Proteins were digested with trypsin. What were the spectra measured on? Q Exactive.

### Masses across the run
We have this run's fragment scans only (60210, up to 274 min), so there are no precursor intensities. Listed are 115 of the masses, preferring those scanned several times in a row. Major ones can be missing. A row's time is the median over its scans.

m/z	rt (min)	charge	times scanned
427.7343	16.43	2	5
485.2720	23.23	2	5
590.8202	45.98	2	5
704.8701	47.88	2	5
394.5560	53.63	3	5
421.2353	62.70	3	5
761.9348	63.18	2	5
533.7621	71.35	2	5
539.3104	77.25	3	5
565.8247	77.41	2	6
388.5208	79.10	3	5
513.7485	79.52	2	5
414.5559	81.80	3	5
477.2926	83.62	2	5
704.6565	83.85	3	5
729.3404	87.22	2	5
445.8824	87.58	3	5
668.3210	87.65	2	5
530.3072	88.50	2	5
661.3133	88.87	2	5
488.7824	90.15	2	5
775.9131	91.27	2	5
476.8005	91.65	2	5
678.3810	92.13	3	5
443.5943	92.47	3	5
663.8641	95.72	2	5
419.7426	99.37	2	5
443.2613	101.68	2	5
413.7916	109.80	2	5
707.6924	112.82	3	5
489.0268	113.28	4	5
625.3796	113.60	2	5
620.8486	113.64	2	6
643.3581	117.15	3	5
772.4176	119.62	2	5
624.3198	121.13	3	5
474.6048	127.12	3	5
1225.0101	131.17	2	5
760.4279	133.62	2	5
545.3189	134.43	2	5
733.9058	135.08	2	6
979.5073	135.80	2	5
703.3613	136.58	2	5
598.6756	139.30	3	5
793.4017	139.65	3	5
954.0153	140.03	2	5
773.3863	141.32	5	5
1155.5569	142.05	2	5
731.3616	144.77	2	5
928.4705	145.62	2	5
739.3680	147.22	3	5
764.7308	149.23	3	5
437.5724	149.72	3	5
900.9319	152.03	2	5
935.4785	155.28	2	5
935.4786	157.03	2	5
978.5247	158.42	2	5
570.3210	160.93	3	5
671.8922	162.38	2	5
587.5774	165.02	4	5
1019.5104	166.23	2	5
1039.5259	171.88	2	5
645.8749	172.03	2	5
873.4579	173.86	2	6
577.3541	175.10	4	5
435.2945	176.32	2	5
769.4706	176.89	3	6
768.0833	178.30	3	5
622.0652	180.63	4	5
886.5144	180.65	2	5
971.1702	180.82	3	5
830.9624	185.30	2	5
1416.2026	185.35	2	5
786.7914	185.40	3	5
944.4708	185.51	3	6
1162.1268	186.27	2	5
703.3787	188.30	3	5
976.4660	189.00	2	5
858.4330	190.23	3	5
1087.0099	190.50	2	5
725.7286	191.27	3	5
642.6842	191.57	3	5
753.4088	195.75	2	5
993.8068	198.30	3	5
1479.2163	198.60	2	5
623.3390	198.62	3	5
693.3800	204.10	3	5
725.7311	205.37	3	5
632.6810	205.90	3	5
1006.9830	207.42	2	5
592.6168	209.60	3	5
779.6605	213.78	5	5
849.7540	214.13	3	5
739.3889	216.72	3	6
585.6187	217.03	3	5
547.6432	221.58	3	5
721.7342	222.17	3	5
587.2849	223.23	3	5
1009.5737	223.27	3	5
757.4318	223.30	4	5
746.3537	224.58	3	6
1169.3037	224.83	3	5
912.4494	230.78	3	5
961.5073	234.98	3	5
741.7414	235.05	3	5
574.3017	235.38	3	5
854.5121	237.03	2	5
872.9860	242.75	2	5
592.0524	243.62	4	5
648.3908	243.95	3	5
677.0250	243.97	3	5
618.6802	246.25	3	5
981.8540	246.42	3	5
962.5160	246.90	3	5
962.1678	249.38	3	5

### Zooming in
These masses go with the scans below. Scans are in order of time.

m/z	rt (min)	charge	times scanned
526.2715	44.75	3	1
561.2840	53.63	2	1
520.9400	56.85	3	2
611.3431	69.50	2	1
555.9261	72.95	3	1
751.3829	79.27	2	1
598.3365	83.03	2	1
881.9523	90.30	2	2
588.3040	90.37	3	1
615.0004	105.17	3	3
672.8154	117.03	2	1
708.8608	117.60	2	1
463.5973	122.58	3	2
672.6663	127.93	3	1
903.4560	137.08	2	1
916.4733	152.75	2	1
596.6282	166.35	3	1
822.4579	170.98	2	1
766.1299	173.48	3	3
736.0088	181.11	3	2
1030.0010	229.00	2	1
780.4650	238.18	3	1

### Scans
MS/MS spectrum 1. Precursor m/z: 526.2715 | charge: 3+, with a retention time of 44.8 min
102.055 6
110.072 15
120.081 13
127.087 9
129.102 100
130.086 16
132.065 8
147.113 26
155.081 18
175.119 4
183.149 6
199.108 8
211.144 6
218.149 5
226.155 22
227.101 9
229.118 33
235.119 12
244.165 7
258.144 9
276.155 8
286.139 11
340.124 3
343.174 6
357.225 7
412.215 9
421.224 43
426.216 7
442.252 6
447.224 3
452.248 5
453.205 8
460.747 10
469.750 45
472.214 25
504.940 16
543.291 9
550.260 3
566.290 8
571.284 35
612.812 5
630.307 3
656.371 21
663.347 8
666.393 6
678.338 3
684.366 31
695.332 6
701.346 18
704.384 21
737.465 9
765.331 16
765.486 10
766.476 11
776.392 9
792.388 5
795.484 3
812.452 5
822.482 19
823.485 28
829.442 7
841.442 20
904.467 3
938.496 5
Peak assignments: y1 +K (147.113), y2 +A (218.149), y7 (765.331), y8²⁺ +K (447.224), y11³⁺ +EVL (412.215), b3 +RGE (343.174), b4 +E (472.214), b5 +V (571.284), b6 +L (684.366), b7 +K (812.452), b8²⁺ +A (442.252), y1-H2O (129.102), y1-NH3 (130.086), y6-CH4SO (630.307), y7-CH4SO (701.346), y8-CH4SO (829.442), a5 (543.291), a6 (656.371), parent-CH4SO³⁺ (504.940), imm. E (102.055)
Best candidate: RGEEVLKAEEM(ox)AAK
How sure: 99%

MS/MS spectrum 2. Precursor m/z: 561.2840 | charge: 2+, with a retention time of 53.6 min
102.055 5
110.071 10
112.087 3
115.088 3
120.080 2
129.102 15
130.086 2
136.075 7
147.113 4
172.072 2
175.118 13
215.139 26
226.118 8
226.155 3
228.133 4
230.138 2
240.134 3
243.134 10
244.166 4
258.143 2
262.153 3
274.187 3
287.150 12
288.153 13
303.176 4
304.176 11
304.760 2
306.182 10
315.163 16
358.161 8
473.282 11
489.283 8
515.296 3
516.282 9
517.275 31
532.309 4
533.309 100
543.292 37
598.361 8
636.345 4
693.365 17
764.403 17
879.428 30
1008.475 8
Peak assignments: y1 +R (175.118), y3 +GA (303.176), y5 +AV (473.282), y6 +Y (636.345), y7 +G (693.365), y8 +A (764.403), y9 +D (879.428), y10 +E (1008.475), b2 +LE (243.134), b3 +D (358.161), a2 (215.139), int AVG (228.133), imm. E (102.055), imm. R-NH3 (112.087), imm. Y (136.075)
Best candidate: LEDAGYAVGAR
How sure: 99%

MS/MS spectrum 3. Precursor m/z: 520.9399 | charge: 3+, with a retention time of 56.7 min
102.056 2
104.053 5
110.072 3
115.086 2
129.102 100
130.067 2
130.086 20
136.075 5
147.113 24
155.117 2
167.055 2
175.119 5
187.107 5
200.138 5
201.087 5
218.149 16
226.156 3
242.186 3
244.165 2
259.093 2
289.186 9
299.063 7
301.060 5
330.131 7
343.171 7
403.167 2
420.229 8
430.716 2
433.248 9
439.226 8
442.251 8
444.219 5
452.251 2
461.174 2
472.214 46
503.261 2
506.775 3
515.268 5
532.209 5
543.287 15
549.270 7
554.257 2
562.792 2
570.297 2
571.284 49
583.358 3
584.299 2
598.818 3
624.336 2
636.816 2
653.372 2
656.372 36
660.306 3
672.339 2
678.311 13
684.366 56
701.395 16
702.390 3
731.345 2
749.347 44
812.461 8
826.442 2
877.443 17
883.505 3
Against scan 1, this peptide measures about 15.99 Da lighter. The peaks in common include that scan's b3, b4, b5, b6, b7, b8²⁺, y1 and y2. Moved by the same mass, divided by the ion's charge: that scan's y7 to 749.347, y8²⁺ to 439.226.
Peak assignments: y1 +K (147.113), y2 +A (218.149), y3 +A (289.186), y4 +M (420.229), y5 +E (549.270), y6 +E (678.311), y7 +A (749.347), y8 +K (877.443), y8²⁺ (439.226), b3 +RGE (343.171), b4 +E (472.214), b5 +V (571.284), b6 +L (684.366), b7 +K (812.461), b8 +A (883.505), b8²⁺ (442.251), b9²⁺ +E (506.775), b11²⁺ +EM (636.816), b12²⁺ +A (672.339), y1-H2O (129.102), y1-NH3 (130.086), y2-H2O (200.138), y6-H2O (660.306), y7-H2O (731.345), y8-NH3²⁺ (430.716), b5-NH3 (554.257), b8-H2O²⁺ (433.248), a4 (444.219), a5 (543.287), a6 (656.372), parent-NH3³⁺ (515.268), int AE (201.087), int LK (242.186), int EE (259.093), int AEE (330.131), int EMAA (403.167), imm. E (102.056), imm. M (104.053)
Best candidate: RGEEVLKAEEMAAK
How sure: 99%

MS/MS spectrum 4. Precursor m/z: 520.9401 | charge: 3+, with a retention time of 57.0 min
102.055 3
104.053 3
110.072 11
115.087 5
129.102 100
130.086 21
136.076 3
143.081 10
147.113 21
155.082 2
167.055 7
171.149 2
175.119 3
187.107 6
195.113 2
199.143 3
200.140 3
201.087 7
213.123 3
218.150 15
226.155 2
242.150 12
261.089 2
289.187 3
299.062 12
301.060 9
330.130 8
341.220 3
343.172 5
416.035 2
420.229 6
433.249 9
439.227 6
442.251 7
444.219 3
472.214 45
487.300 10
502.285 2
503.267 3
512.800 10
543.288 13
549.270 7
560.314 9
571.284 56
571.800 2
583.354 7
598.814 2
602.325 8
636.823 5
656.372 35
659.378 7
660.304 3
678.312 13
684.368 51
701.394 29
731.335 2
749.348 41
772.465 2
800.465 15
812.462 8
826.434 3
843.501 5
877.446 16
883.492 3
The same precursor as scan 3 and at about the same time. Recurring here: that scan's y2, y3, y4, y5, y6, y7, y8 and y8²⁺.
Peak assignments: y1 +K (147.113), y2 +A (218.150), y3 +A (289.187), y4 +M (420.229), y5 +E (549.270), y6 +E (678.312), y7 +A (749.348), y8 +K (877.446), y8²⁺ (439.227), b3 +RGE (343.172), b4 +E (472.214), b5 +V (571.284), b6 +L (684.368), b7 +K (812.462), b8 +A (883.492), b8²⁺ (442.251), b11²⁺ +EEM (636.823), y1-H2O (129.102), y1-NH3 (130.086), y2-H2O (200.140), y6-H2O (660.304), y7-H2O (731.335), b8-H2O²⁺ (433.249), a4 (444.219), a5 (543.288), a6 (656.372), int AA-CO (115.087), int AA (143.081), int AE (201.087), int EM (261.089), int AEE (330.130), imm. E (102.055), imm. M (104.053)
Best candidate: RGEEVLKAEEMAAK
How sure: 99%

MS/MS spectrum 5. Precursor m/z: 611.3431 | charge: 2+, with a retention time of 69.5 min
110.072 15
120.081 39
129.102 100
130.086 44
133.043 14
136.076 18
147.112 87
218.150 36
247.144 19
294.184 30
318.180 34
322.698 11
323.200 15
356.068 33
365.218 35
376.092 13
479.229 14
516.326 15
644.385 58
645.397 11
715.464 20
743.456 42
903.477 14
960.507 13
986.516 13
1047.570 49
Peak assignments: y1 +K (147.112), y2 +A (218.150), y4 +C(cam)T (479.229), b4 (516.326), b5 +Q (644.385), b5²⁺ (322.698), b6 +V (743.456), b7 +C(cam) (903.477), y1-H2O (129.102), y1-NH3 (130.086), y9-H2O (1047.570), b8-H2O (986.516), a6 (715.464), int VF (247.144), imm. F (120.081), imm. C(cam) (133.043)
Best candidate: RLVFQVC(cam)TAK
How sure: 99%

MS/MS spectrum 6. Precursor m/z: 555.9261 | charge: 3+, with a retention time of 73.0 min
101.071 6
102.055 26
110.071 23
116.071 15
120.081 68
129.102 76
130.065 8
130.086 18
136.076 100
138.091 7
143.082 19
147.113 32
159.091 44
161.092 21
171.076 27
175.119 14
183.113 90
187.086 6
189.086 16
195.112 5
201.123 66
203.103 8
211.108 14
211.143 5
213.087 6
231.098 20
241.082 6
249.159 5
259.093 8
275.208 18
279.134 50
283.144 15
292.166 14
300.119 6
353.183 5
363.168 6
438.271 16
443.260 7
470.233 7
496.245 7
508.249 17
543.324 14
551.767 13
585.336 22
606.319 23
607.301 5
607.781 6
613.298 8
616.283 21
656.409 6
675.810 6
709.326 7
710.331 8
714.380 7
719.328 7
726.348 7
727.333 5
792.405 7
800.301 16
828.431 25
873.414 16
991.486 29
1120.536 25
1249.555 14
Peak assignments: y1 +K (147.113), y2 +K (275.208), y3 +Y (438.271), y4 +F (585.336), y5 +E (714.380), y6 +N (828.431), y7 +Y (991.486), y7²⁺ (496.245), y8 +E (1120.536), y9 +E (1249.555), y10²⁺ +T (675.810), y11²⁺ +S (719.328), y1-H2O (129.102), y1-NH3 (130.086), y8-H2O²⁺ (551.767), y9-H2O²⁺ (616.283), y11-H2O²⁺ (710.331), b2-H2O (211.108), a1 (102.055), a2 (201.123), int ST-CO (161.092), int ST-H2O (171.076), int ST (189.086), int TE-CO (203.103), int TE-H2O (213.087), int TE (231.098), int EE-H2O (241.082), int EE (259.093), int YK (292.166), imm. F (120.081), imm. Y (136.076)
Best candidate: EVSTEEYNEFYKK
How sure: 99%

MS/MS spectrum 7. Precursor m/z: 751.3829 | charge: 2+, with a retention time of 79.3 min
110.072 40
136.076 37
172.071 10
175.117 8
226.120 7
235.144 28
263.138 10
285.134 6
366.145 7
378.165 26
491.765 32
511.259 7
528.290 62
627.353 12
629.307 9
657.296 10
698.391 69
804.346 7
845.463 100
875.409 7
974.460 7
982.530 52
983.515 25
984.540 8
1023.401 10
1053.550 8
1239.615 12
Peak assignments: y1 +R (175.117), y5 (528.290), y6 +V (627.353), y7 +A (698.391), y8 +F (845.463), y9 +H (982.530), y9²⁺ (491.765), y10 +A (1053.550), y12 +DA (1239.615), b2 +YV (263.138), b3 +D (378.165), b6 +AAH (657.296), b8 +FA (875.409), b9 +V (974.460), y5-NH3 (511.259), a2 (235.144), int PQ (226.120), int HF (285.134), imm. H (110.072), imm. Y (136.076)
Best candidate: YVDAAHFAVPQGAR
How sure: 99%

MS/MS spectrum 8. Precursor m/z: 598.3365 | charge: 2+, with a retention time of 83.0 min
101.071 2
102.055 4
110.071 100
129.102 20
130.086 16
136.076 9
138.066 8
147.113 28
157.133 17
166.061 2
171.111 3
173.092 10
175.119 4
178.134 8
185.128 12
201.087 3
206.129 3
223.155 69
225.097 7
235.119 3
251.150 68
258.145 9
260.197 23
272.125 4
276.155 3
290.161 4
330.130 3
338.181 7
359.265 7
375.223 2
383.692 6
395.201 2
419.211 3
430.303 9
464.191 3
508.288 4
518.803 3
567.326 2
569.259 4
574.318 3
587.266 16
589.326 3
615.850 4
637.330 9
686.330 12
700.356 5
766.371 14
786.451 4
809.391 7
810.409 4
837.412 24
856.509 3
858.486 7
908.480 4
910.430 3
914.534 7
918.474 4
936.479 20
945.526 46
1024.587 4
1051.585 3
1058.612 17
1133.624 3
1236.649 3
Peak assignments: no ion series assigned
Best candidate: no reliable match

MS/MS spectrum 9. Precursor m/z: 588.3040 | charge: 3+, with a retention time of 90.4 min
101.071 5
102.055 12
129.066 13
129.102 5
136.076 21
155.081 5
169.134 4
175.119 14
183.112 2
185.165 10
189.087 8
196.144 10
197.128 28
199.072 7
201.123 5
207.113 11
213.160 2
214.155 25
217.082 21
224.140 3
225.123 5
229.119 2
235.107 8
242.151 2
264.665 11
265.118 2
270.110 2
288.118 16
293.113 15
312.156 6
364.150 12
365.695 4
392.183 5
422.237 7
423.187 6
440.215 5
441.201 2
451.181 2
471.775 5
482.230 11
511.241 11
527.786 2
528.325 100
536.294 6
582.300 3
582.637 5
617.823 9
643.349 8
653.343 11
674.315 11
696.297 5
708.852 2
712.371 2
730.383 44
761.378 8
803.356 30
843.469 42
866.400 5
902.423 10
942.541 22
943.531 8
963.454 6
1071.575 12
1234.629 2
Peak assignments: y1 +R (175.119), y4 +PQK (528.325), y4²⁺ (264.665), y5 +D (643.349), y6 +S (730.383), y6²⁺ (365.695), y7 +L (843.469), y7²⁺ (422.237), y8 +V (942.541), y8²⁺ (471.775), y9 +E (1071.575), y9²⁺ (536.294), y10 +Y (1234.629), y10²⁺ (617.823), y11²⁺ +A (653.343), y13²⁺ +SE (761.378), b2 +QI (242.151), y6-H2O (712.371), y9-NH3²⁺ (527.786), y12-H2O²⁺ (708.852), b2-H2O (224.140), b2-NH3 (225.123), b3-NH3 (312.156), b4-H2O (440.215), b4-NH3 (441.201), b6-H2O (674.315), b7-H2O (803.356), b8-H2O (902.423), a1 (101.071), a2 (214.155), parent-H2O³⁺ (582.300), int IS-H2O (183.112), int VL-CO (185.165), int SE-CO (189.087), int SE-H2O (199.072), int IS (201.123), int AY-CO (207.113), int VL (213.160), int SE (217.082), int EV (229.119), int AY (235.107), int YE-CO (265.118), int SEA-H2O (270.110), int SEA (288.118), int YE (293.113), int EAY (364.150), int YEV (392.183), int SEAY (451.181), imm. E (102.055), imm. Y (136.076), parent-H2O³⁺+i (582.637)
Best candidate: QISEAYEVLSDPQKR
How sure: 99%

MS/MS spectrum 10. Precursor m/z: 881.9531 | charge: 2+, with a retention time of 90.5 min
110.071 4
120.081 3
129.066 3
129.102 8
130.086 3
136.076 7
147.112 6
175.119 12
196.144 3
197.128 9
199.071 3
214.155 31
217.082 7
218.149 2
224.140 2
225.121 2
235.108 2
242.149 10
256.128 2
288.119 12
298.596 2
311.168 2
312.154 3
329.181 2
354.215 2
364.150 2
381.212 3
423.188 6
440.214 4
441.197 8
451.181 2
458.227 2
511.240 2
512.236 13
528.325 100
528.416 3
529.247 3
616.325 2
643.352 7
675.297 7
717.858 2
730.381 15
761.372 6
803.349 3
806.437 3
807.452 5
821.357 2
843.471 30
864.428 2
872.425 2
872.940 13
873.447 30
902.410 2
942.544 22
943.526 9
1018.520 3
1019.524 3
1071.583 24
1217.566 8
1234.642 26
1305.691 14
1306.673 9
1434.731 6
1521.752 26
Same neutral mass as scan 9, in a different charge state and at about the same time. Shared peaks include scan 9's y4, y5, y6, y7, y8, y9, y10 and y13²⁺.
Peak assignments: y1 +R (175.119), y4 +PQK (528.325), y5 +D (643.352), y6 +S (730.381), y7 +L (843.471), y8 +V (942.544), y9 +E (1071.583), y10 +Y (1234.642), y11 +A (1305.691), y12 +E (1434.731), y12²⁺ (717.858), y13 +S (1521.752), y13²⁺ (761.372), b2 +QI (242.149), b3 +S (329.181), b4 +E (458.227), b7 +AYE (821.357), b2-H2O (224.140), b2-NH3 (225.121), b3-H2O (311.168), b3-NH3 (312.154), b4-H2O (440.214), b4-NH3 (441.197), b5-NH3 (512.236), b6-NH3 (675.297), b7-H2O (803.349), b8-H2O (902.410), b11-H2O (1217.566), a2 (214.155), parent-H2O²⁺ (872.940), parent-NH3²⁺ (873.447), int SE-H2O (199.071), int SE (217.082), int AY (235.108), int SEA (288.119), int PQK (354.215), int EAY (364.150), int SEAY (451.181), imm. Y (136.076)
Best candidate: QISEAYEVLSDPQKR
How sure: 99%

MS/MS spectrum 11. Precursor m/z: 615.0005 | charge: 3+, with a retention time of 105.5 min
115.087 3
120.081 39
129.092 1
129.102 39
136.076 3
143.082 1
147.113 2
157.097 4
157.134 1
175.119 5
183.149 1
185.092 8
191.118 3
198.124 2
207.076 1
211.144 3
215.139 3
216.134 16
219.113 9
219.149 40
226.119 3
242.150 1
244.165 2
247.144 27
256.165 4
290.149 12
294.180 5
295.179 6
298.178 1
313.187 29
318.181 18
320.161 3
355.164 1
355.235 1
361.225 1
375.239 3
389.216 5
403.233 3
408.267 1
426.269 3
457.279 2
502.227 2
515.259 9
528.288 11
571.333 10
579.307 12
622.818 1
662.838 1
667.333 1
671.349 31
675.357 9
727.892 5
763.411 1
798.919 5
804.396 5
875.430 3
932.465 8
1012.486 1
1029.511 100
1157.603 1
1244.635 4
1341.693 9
Peak assignments: no ion series assigned
Best candidate: not identified

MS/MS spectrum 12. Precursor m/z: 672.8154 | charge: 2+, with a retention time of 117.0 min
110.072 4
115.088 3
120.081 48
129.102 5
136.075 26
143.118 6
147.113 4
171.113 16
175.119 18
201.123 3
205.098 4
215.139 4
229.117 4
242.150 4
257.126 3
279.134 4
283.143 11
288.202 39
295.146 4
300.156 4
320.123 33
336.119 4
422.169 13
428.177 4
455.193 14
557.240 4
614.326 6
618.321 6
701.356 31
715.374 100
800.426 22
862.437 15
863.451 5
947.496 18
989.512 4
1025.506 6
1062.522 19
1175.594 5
Peak assignments: y1 +R (175.119), y2 +I (288.202), y6 (618.321), y7 +P (715.374), y8 +F (862.437), y9 +Y (1025.506), b2 +FG (205.098), b3 +D (320.123), int DI-CO (201.123), int DI (229.117), int GDY (336.119), int PGTGD (428.177), imm. F (120.081), imm. Y (136.075)
Best candidate: FGDYFPGTGDIR
How sure: 99%

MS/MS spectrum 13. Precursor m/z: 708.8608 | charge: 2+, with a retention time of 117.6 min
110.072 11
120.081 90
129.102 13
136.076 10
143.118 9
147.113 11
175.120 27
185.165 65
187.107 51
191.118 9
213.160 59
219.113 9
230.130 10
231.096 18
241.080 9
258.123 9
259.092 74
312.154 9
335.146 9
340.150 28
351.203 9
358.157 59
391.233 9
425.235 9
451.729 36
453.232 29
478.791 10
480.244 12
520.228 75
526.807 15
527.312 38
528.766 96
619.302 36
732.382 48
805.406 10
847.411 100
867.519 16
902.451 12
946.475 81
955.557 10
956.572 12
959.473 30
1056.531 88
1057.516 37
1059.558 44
Peak assignments: y1 +R (175.120), y2 +C(cam) (335.146), y4 +GQ (520.228), y5 +V (619.302), y6 +L (732.382), y7 +D (847.411), y8 +V (946.475), y9 +I (1059.558), b2 +EE (259.092), b3 +V (358.157), b2-H2O (241.080), b3-H2O (340.150), b4-H2O (453.232), a2 (231.096), int VI-CO (185.165), int VI (213.160)
Best candidate: EEVIVDLVGQC(cam)R
How sure: 99%

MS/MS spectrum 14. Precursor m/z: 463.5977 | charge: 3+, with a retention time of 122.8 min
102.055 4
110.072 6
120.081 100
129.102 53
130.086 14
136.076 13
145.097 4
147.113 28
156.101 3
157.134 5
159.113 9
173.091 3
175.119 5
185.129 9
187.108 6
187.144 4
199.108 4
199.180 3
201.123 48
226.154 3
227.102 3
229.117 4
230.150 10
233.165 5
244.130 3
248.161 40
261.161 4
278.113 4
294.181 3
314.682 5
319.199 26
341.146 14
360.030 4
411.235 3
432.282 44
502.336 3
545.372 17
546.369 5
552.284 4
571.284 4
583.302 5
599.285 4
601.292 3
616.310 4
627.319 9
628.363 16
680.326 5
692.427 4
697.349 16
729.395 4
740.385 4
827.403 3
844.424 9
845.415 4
Peak assignments: y1 +K (147.113), y2 +T (248.161), y3 +A (319.199), y4 +L (432.282), y5 +L (545.372), y6 +F (692.427), b2 +DL (229.117), b5 +KPE (583.302), b6 +N (697.349), b7 +F (844.424), y1-H2O (129.102), y1-NH3 (130.086), y2-H2O (230.150), y11-H2O²⁺ (628.363), b6-NH3 (680.326), b7-NH3 (827.403), a2 (201.123), int AT-CO (145.097), int LA-CO (157.134), int AT (173.091), int LA (185.129), int PE-CO (199.108), int KP (226.154), int PE (227.102), int FL-CO (233.165), int FL (261.161), int PEN (341.146), imm. E (102.055), imm. F (120.081)
Best candidate: DLKPENFLLATK
How sure: 99%

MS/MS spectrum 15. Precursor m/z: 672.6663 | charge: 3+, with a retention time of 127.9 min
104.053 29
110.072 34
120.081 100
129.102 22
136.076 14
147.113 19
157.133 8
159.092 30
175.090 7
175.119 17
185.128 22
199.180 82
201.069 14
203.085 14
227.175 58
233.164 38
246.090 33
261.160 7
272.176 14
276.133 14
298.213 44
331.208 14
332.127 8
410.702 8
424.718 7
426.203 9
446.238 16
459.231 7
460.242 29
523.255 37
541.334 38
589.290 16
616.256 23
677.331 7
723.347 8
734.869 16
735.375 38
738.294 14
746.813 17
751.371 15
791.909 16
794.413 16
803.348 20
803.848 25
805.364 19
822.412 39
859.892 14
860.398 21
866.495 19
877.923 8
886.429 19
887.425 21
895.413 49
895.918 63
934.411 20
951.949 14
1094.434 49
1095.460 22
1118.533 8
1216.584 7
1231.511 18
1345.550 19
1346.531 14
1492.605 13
Peak assignments: y1 +R (175.119), y3 +GV (331.208), y5 +EE (589.290), y7 +SE (805.364), y8 +E (934.411), y9 +C(cam) (1094.434), y10 +H (1231.511), y10²⁺ (616.256), y11 +N (1345.550), y12 +F (1492.605), y12²⁺ (746.813), y13²⁺ +L (803.348), y14²⁺ +L (859.892), y15²⁺ +A (895.413), y16²⁺ +L (951.949), b2 +IL (227.175), b3 +A (298.213), y12-NH3²⁺ (738.294), a2 (199.180), int LA-CO (157.133), int LA (185.128), int LF-CO (233.164), int LF (261.160), imm. H (110.072), imm. F (120.081), y13²⁺+i (803.848), y14²⁺+i (860.398), y15²⁺+i (895.918)
Best candidate: ILALLFNHC(cam)ESEEEGVR
How sure: 99%

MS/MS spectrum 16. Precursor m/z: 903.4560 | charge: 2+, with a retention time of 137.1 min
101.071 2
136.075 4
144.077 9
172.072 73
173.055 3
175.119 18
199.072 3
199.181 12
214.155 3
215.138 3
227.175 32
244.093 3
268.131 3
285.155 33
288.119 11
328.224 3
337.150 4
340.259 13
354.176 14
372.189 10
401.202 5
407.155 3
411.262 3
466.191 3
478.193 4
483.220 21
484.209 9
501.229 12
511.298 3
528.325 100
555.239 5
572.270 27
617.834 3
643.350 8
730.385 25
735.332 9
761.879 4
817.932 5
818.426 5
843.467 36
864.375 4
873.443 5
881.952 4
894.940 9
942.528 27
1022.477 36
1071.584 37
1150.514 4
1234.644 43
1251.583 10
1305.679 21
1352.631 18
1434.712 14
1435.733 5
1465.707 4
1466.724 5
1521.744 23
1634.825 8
Relative to scan 10, the neutral mass is about 43.01 Da heavier. Recurring here: scan 10's y6, y7, y8, y9, y10, y11, y12 and y13. Moved by the same mass: that scan's b2 to 285.155, b3 to 372.189, b4 to 501.229, b7 to 864.375.
Peak assignments: y1 +R (175.119), y4 +PQK (528.325), y5 +D (643.350), y6 +S (730.385), y7 +L (843.467), y8 +V (942.528), y9 +E (1071.584), y10 +Y (1234.644), y10²⁺ (617.834), y11 +A (1305.679), y12 +E (1434.712), y13 +S (1521.744), y14 +I (1634.825), y14²⁺ (817.932), b1 +(carb)-Q (172.072), b2 +I (285.155), b3 +S (372.189), b4 +E (501.229), b5 +A (572.270), b6 +Y (735.332), b7 +E (864.375), y4-NH3 (511.298), b2-NH3 (268.131), b3-H2O (354.176), b4-H2O (483.220), b4-NH3 (484.209), b5-NH3 (555.239), a1 (144.077), parent-NH3²⁺ (894.940), int SEA (288.119), int ISEA (401.202), imm. Q (101.071), imm. Y (136.075), y14²⁺+i (818.426)
Best candidate: (carb)-QISEAYEVLSDPQKR
How sure: 90%

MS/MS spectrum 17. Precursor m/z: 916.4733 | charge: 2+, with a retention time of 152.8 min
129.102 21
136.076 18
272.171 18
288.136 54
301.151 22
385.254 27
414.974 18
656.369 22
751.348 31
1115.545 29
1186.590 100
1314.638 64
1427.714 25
Peak assignments: y2 +PR (272.171), y3 +I (385.254), y6 +GVD (656.369), y10 (1115.545), y11 +A (1186.590), y12 +Q (1314.638), y13 +L (1427.714), b3-H2O (288.136)
Best candidate: GFTVLQAC(cam)EVAGVDIPR
How sure: 90%

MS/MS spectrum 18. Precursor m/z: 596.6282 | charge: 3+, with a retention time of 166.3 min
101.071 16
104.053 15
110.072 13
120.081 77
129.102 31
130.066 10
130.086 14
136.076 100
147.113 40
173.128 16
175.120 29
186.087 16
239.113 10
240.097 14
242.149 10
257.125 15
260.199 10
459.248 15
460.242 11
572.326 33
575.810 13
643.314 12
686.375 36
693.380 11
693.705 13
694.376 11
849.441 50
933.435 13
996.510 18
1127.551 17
Peak assignments: y1 +R (175.120), y3 +HF (459.248), y5 +NL (686.375), y6 +Y (849.441), y7 +F (996.510), y8 +M (1127.551), b2 +QQ (257.125), b2-H2O (239.113), b2-NH3 (240.097), a1 (101.071), int LQ (242.149), imm. M (104.053), imm. H (110.072), imm. F (120.081), imm. Y (136.076)
Best candidate: QQYLQMFYNLHFR
How sure: 99%

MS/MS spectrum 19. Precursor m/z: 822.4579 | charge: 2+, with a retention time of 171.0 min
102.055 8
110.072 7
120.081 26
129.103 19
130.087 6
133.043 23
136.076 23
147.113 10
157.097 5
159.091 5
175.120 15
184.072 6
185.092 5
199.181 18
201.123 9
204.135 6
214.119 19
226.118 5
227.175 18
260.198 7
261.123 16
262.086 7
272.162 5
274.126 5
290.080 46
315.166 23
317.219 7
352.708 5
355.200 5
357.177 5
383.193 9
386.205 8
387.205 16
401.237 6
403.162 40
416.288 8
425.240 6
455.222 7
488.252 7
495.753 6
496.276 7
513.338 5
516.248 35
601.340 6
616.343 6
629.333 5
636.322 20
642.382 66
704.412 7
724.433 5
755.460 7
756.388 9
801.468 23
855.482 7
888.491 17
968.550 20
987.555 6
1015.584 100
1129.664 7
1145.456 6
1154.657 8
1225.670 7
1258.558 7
Peak assignments: y1 +K (147.113), y2 +L (260.198), y4 +GV (416.288), y6 +PE (642.382), y7 +L (755.460), y9 +PY (1015.584), b2 +LL (227.175), b3 +C(cam) (387.205), b4 +E (516.248), b5 +I (629.333), y1-H2O (129.103), y1-NH3 (130.087), a2 (199.181), a4 (488.252), a5 (601.340), int PEGV (383.193), int LC(cam)E (403.162), int PEGVL (496.276), imm. E (102.055), imm. C(cam) (133.043), imm. Y (136.076)
Best candidate: LLC(cam)EIPYLPEGVLK
How sure: 99%

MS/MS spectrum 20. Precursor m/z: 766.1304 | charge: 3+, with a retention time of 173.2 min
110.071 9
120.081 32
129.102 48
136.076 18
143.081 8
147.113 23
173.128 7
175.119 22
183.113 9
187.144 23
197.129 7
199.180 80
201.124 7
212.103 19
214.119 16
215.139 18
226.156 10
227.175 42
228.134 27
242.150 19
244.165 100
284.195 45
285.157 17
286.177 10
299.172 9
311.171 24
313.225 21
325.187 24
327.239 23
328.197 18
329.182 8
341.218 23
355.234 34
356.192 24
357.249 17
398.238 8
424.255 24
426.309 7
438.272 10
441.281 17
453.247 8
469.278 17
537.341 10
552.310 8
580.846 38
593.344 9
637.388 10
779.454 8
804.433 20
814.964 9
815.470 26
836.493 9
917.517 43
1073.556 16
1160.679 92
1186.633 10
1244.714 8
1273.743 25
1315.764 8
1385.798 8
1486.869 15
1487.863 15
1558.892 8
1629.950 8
Peak assignments: y1 +K (147.113), y2 +P (244.165), y3 +L (357.249), y7 (836.493), y10 +PNI (1160.679), y10²⁺ (580.846), y11 +L (1273.743), y11²⁺ (637.388), y14 +GGV (1486.869), y15²⁺ +A (779.454), y16²⁺ +A (814.964), b2 +LL (227.175), b3 +G (284.195), b4 +A (355.234), y1-H2O (129.102), y2-H2O (226.156), y6-H2O²⁺ (341.218), b6-H2O (537.341), a2 (199.180), a4 (327.239), int AA (143.081), int VT-CO (173.128), int VT-H2O (183.113), int TI-CO (187.144), int TI-H2O (197.129), int VT (201.124), int PN (212.103), int GGV (214.119), int TI (215.139), int NI (228.134), int LGA (242.150), int AGGV (285.157), int TIA (286.177), int LPN (325.187), int GAVT (329.182), int VLPN (424.255), int LPNI (438.272), imm. H (110.071), y14+i (1487.863)
Best candidate: LLGAVTIAAGGVLPNIHQTLLPK
How sure: 99%

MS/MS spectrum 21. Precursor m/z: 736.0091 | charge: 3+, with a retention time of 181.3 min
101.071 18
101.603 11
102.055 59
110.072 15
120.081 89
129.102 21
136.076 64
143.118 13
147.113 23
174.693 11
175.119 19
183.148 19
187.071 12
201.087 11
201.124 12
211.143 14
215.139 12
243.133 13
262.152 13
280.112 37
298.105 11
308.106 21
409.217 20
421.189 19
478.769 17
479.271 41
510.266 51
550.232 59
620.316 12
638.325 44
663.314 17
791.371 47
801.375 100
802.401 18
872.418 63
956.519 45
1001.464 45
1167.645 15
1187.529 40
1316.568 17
Peak assignments: y1 +R (175.119), y2 +S (262.152), y3 +F (409.217), y4 +T (510.266), y5 +Q (638.325), y6 +Y (801.375), y7 +A (872.418), y8 +E (1001.464), y10 +GE (1187.529), y11 +E (1316.568), b2 +C(cam)F (308.106), b3 +L (421.189), b4 +E (550.232), b5 +L (663.314), b6 +Q (791.371), y5-H2O (620.316), a2 (280.112), int EG (187.071), int EA (201.087), int LE-CO (215.139), int LE (243.133), imm. Q (101.071), imm. E (102.055), imm. F (120.081), imm. Y (136.076)
Best candidate: C(cam)FLELQVEGEEAYQTFSR
How sure: 99%

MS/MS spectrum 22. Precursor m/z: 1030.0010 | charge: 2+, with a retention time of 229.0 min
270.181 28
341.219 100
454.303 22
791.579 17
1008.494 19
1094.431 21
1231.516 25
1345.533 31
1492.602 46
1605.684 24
Peak assignments: y9 (1094.431), y10 +H (1231.516), y11 +N (1345.533), y12 +F (1492.602), y13 +L (1605.684), b2 +(carb)-IL (270.181), b3 +A (341.219), b4 +L (454.303)
Best candidate: (carb)-ILALLFNHC(cam)ESEEEGVR
How sure: 35%

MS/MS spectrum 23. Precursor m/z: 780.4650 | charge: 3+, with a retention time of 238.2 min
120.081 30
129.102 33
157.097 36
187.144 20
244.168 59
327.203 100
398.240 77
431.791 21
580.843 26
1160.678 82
Peak assignments: y2 +PK (244.168), y10 (1160.678), y10²⁺ (580.843), b1 +(carb)-L (157.097), b3 +LG (327.203), b4 +A (398.240), a1 (129.102)
Best candidate: (carb)-LLGAVTIAAGGVLPNIHQTLLPK
How sure: 40%

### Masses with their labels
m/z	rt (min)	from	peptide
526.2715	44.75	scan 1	RGEEVLKAEEM(ox)AAK
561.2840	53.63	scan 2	LEDAGYAVGAR
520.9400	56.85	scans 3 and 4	RGEEVLKAEEMAAK
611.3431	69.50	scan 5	RLVFQVC(cam)TAK
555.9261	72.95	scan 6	EVSTEEYNEFYKK
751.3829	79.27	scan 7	YVDAAHFAVPQGAR
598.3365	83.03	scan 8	no label
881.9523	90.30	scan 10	QISEAYEVLSDPQKR
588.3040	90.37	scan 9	QISEAYEVLSDPQKR
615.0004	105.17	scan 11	no label
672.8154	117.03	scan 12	FGDYFPGTGDIR
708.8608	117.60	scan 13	EEVIVDLVGQC(cam)R
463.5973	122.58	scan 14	DLKPENFLLATK
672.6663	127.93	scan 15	ILALLFNHC(cam)ESEEEGVR
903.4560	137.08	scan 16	(carb)-QISEAYEVLSDPQKR
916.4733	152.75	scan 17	GFTVLQAC(cam)EVAGVDIPR
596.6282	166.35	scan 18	QQYLQMFYNLHFR
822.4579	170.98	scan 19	LLC(cam)EIPYLPEGVLK
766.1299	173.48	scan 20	LLGAVTIAAGGVLPNIHQTLLPK
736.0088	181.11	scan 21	C(cam)FLELQVEGEEAYQTFSR
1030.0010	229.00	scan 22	(carb)-ILALLFNHC(cam)ESEEEGVR (only a guess)
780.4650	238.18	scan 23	(carb)-LLGAVTIAAGGVLPNIHQTLLPK (only a guess)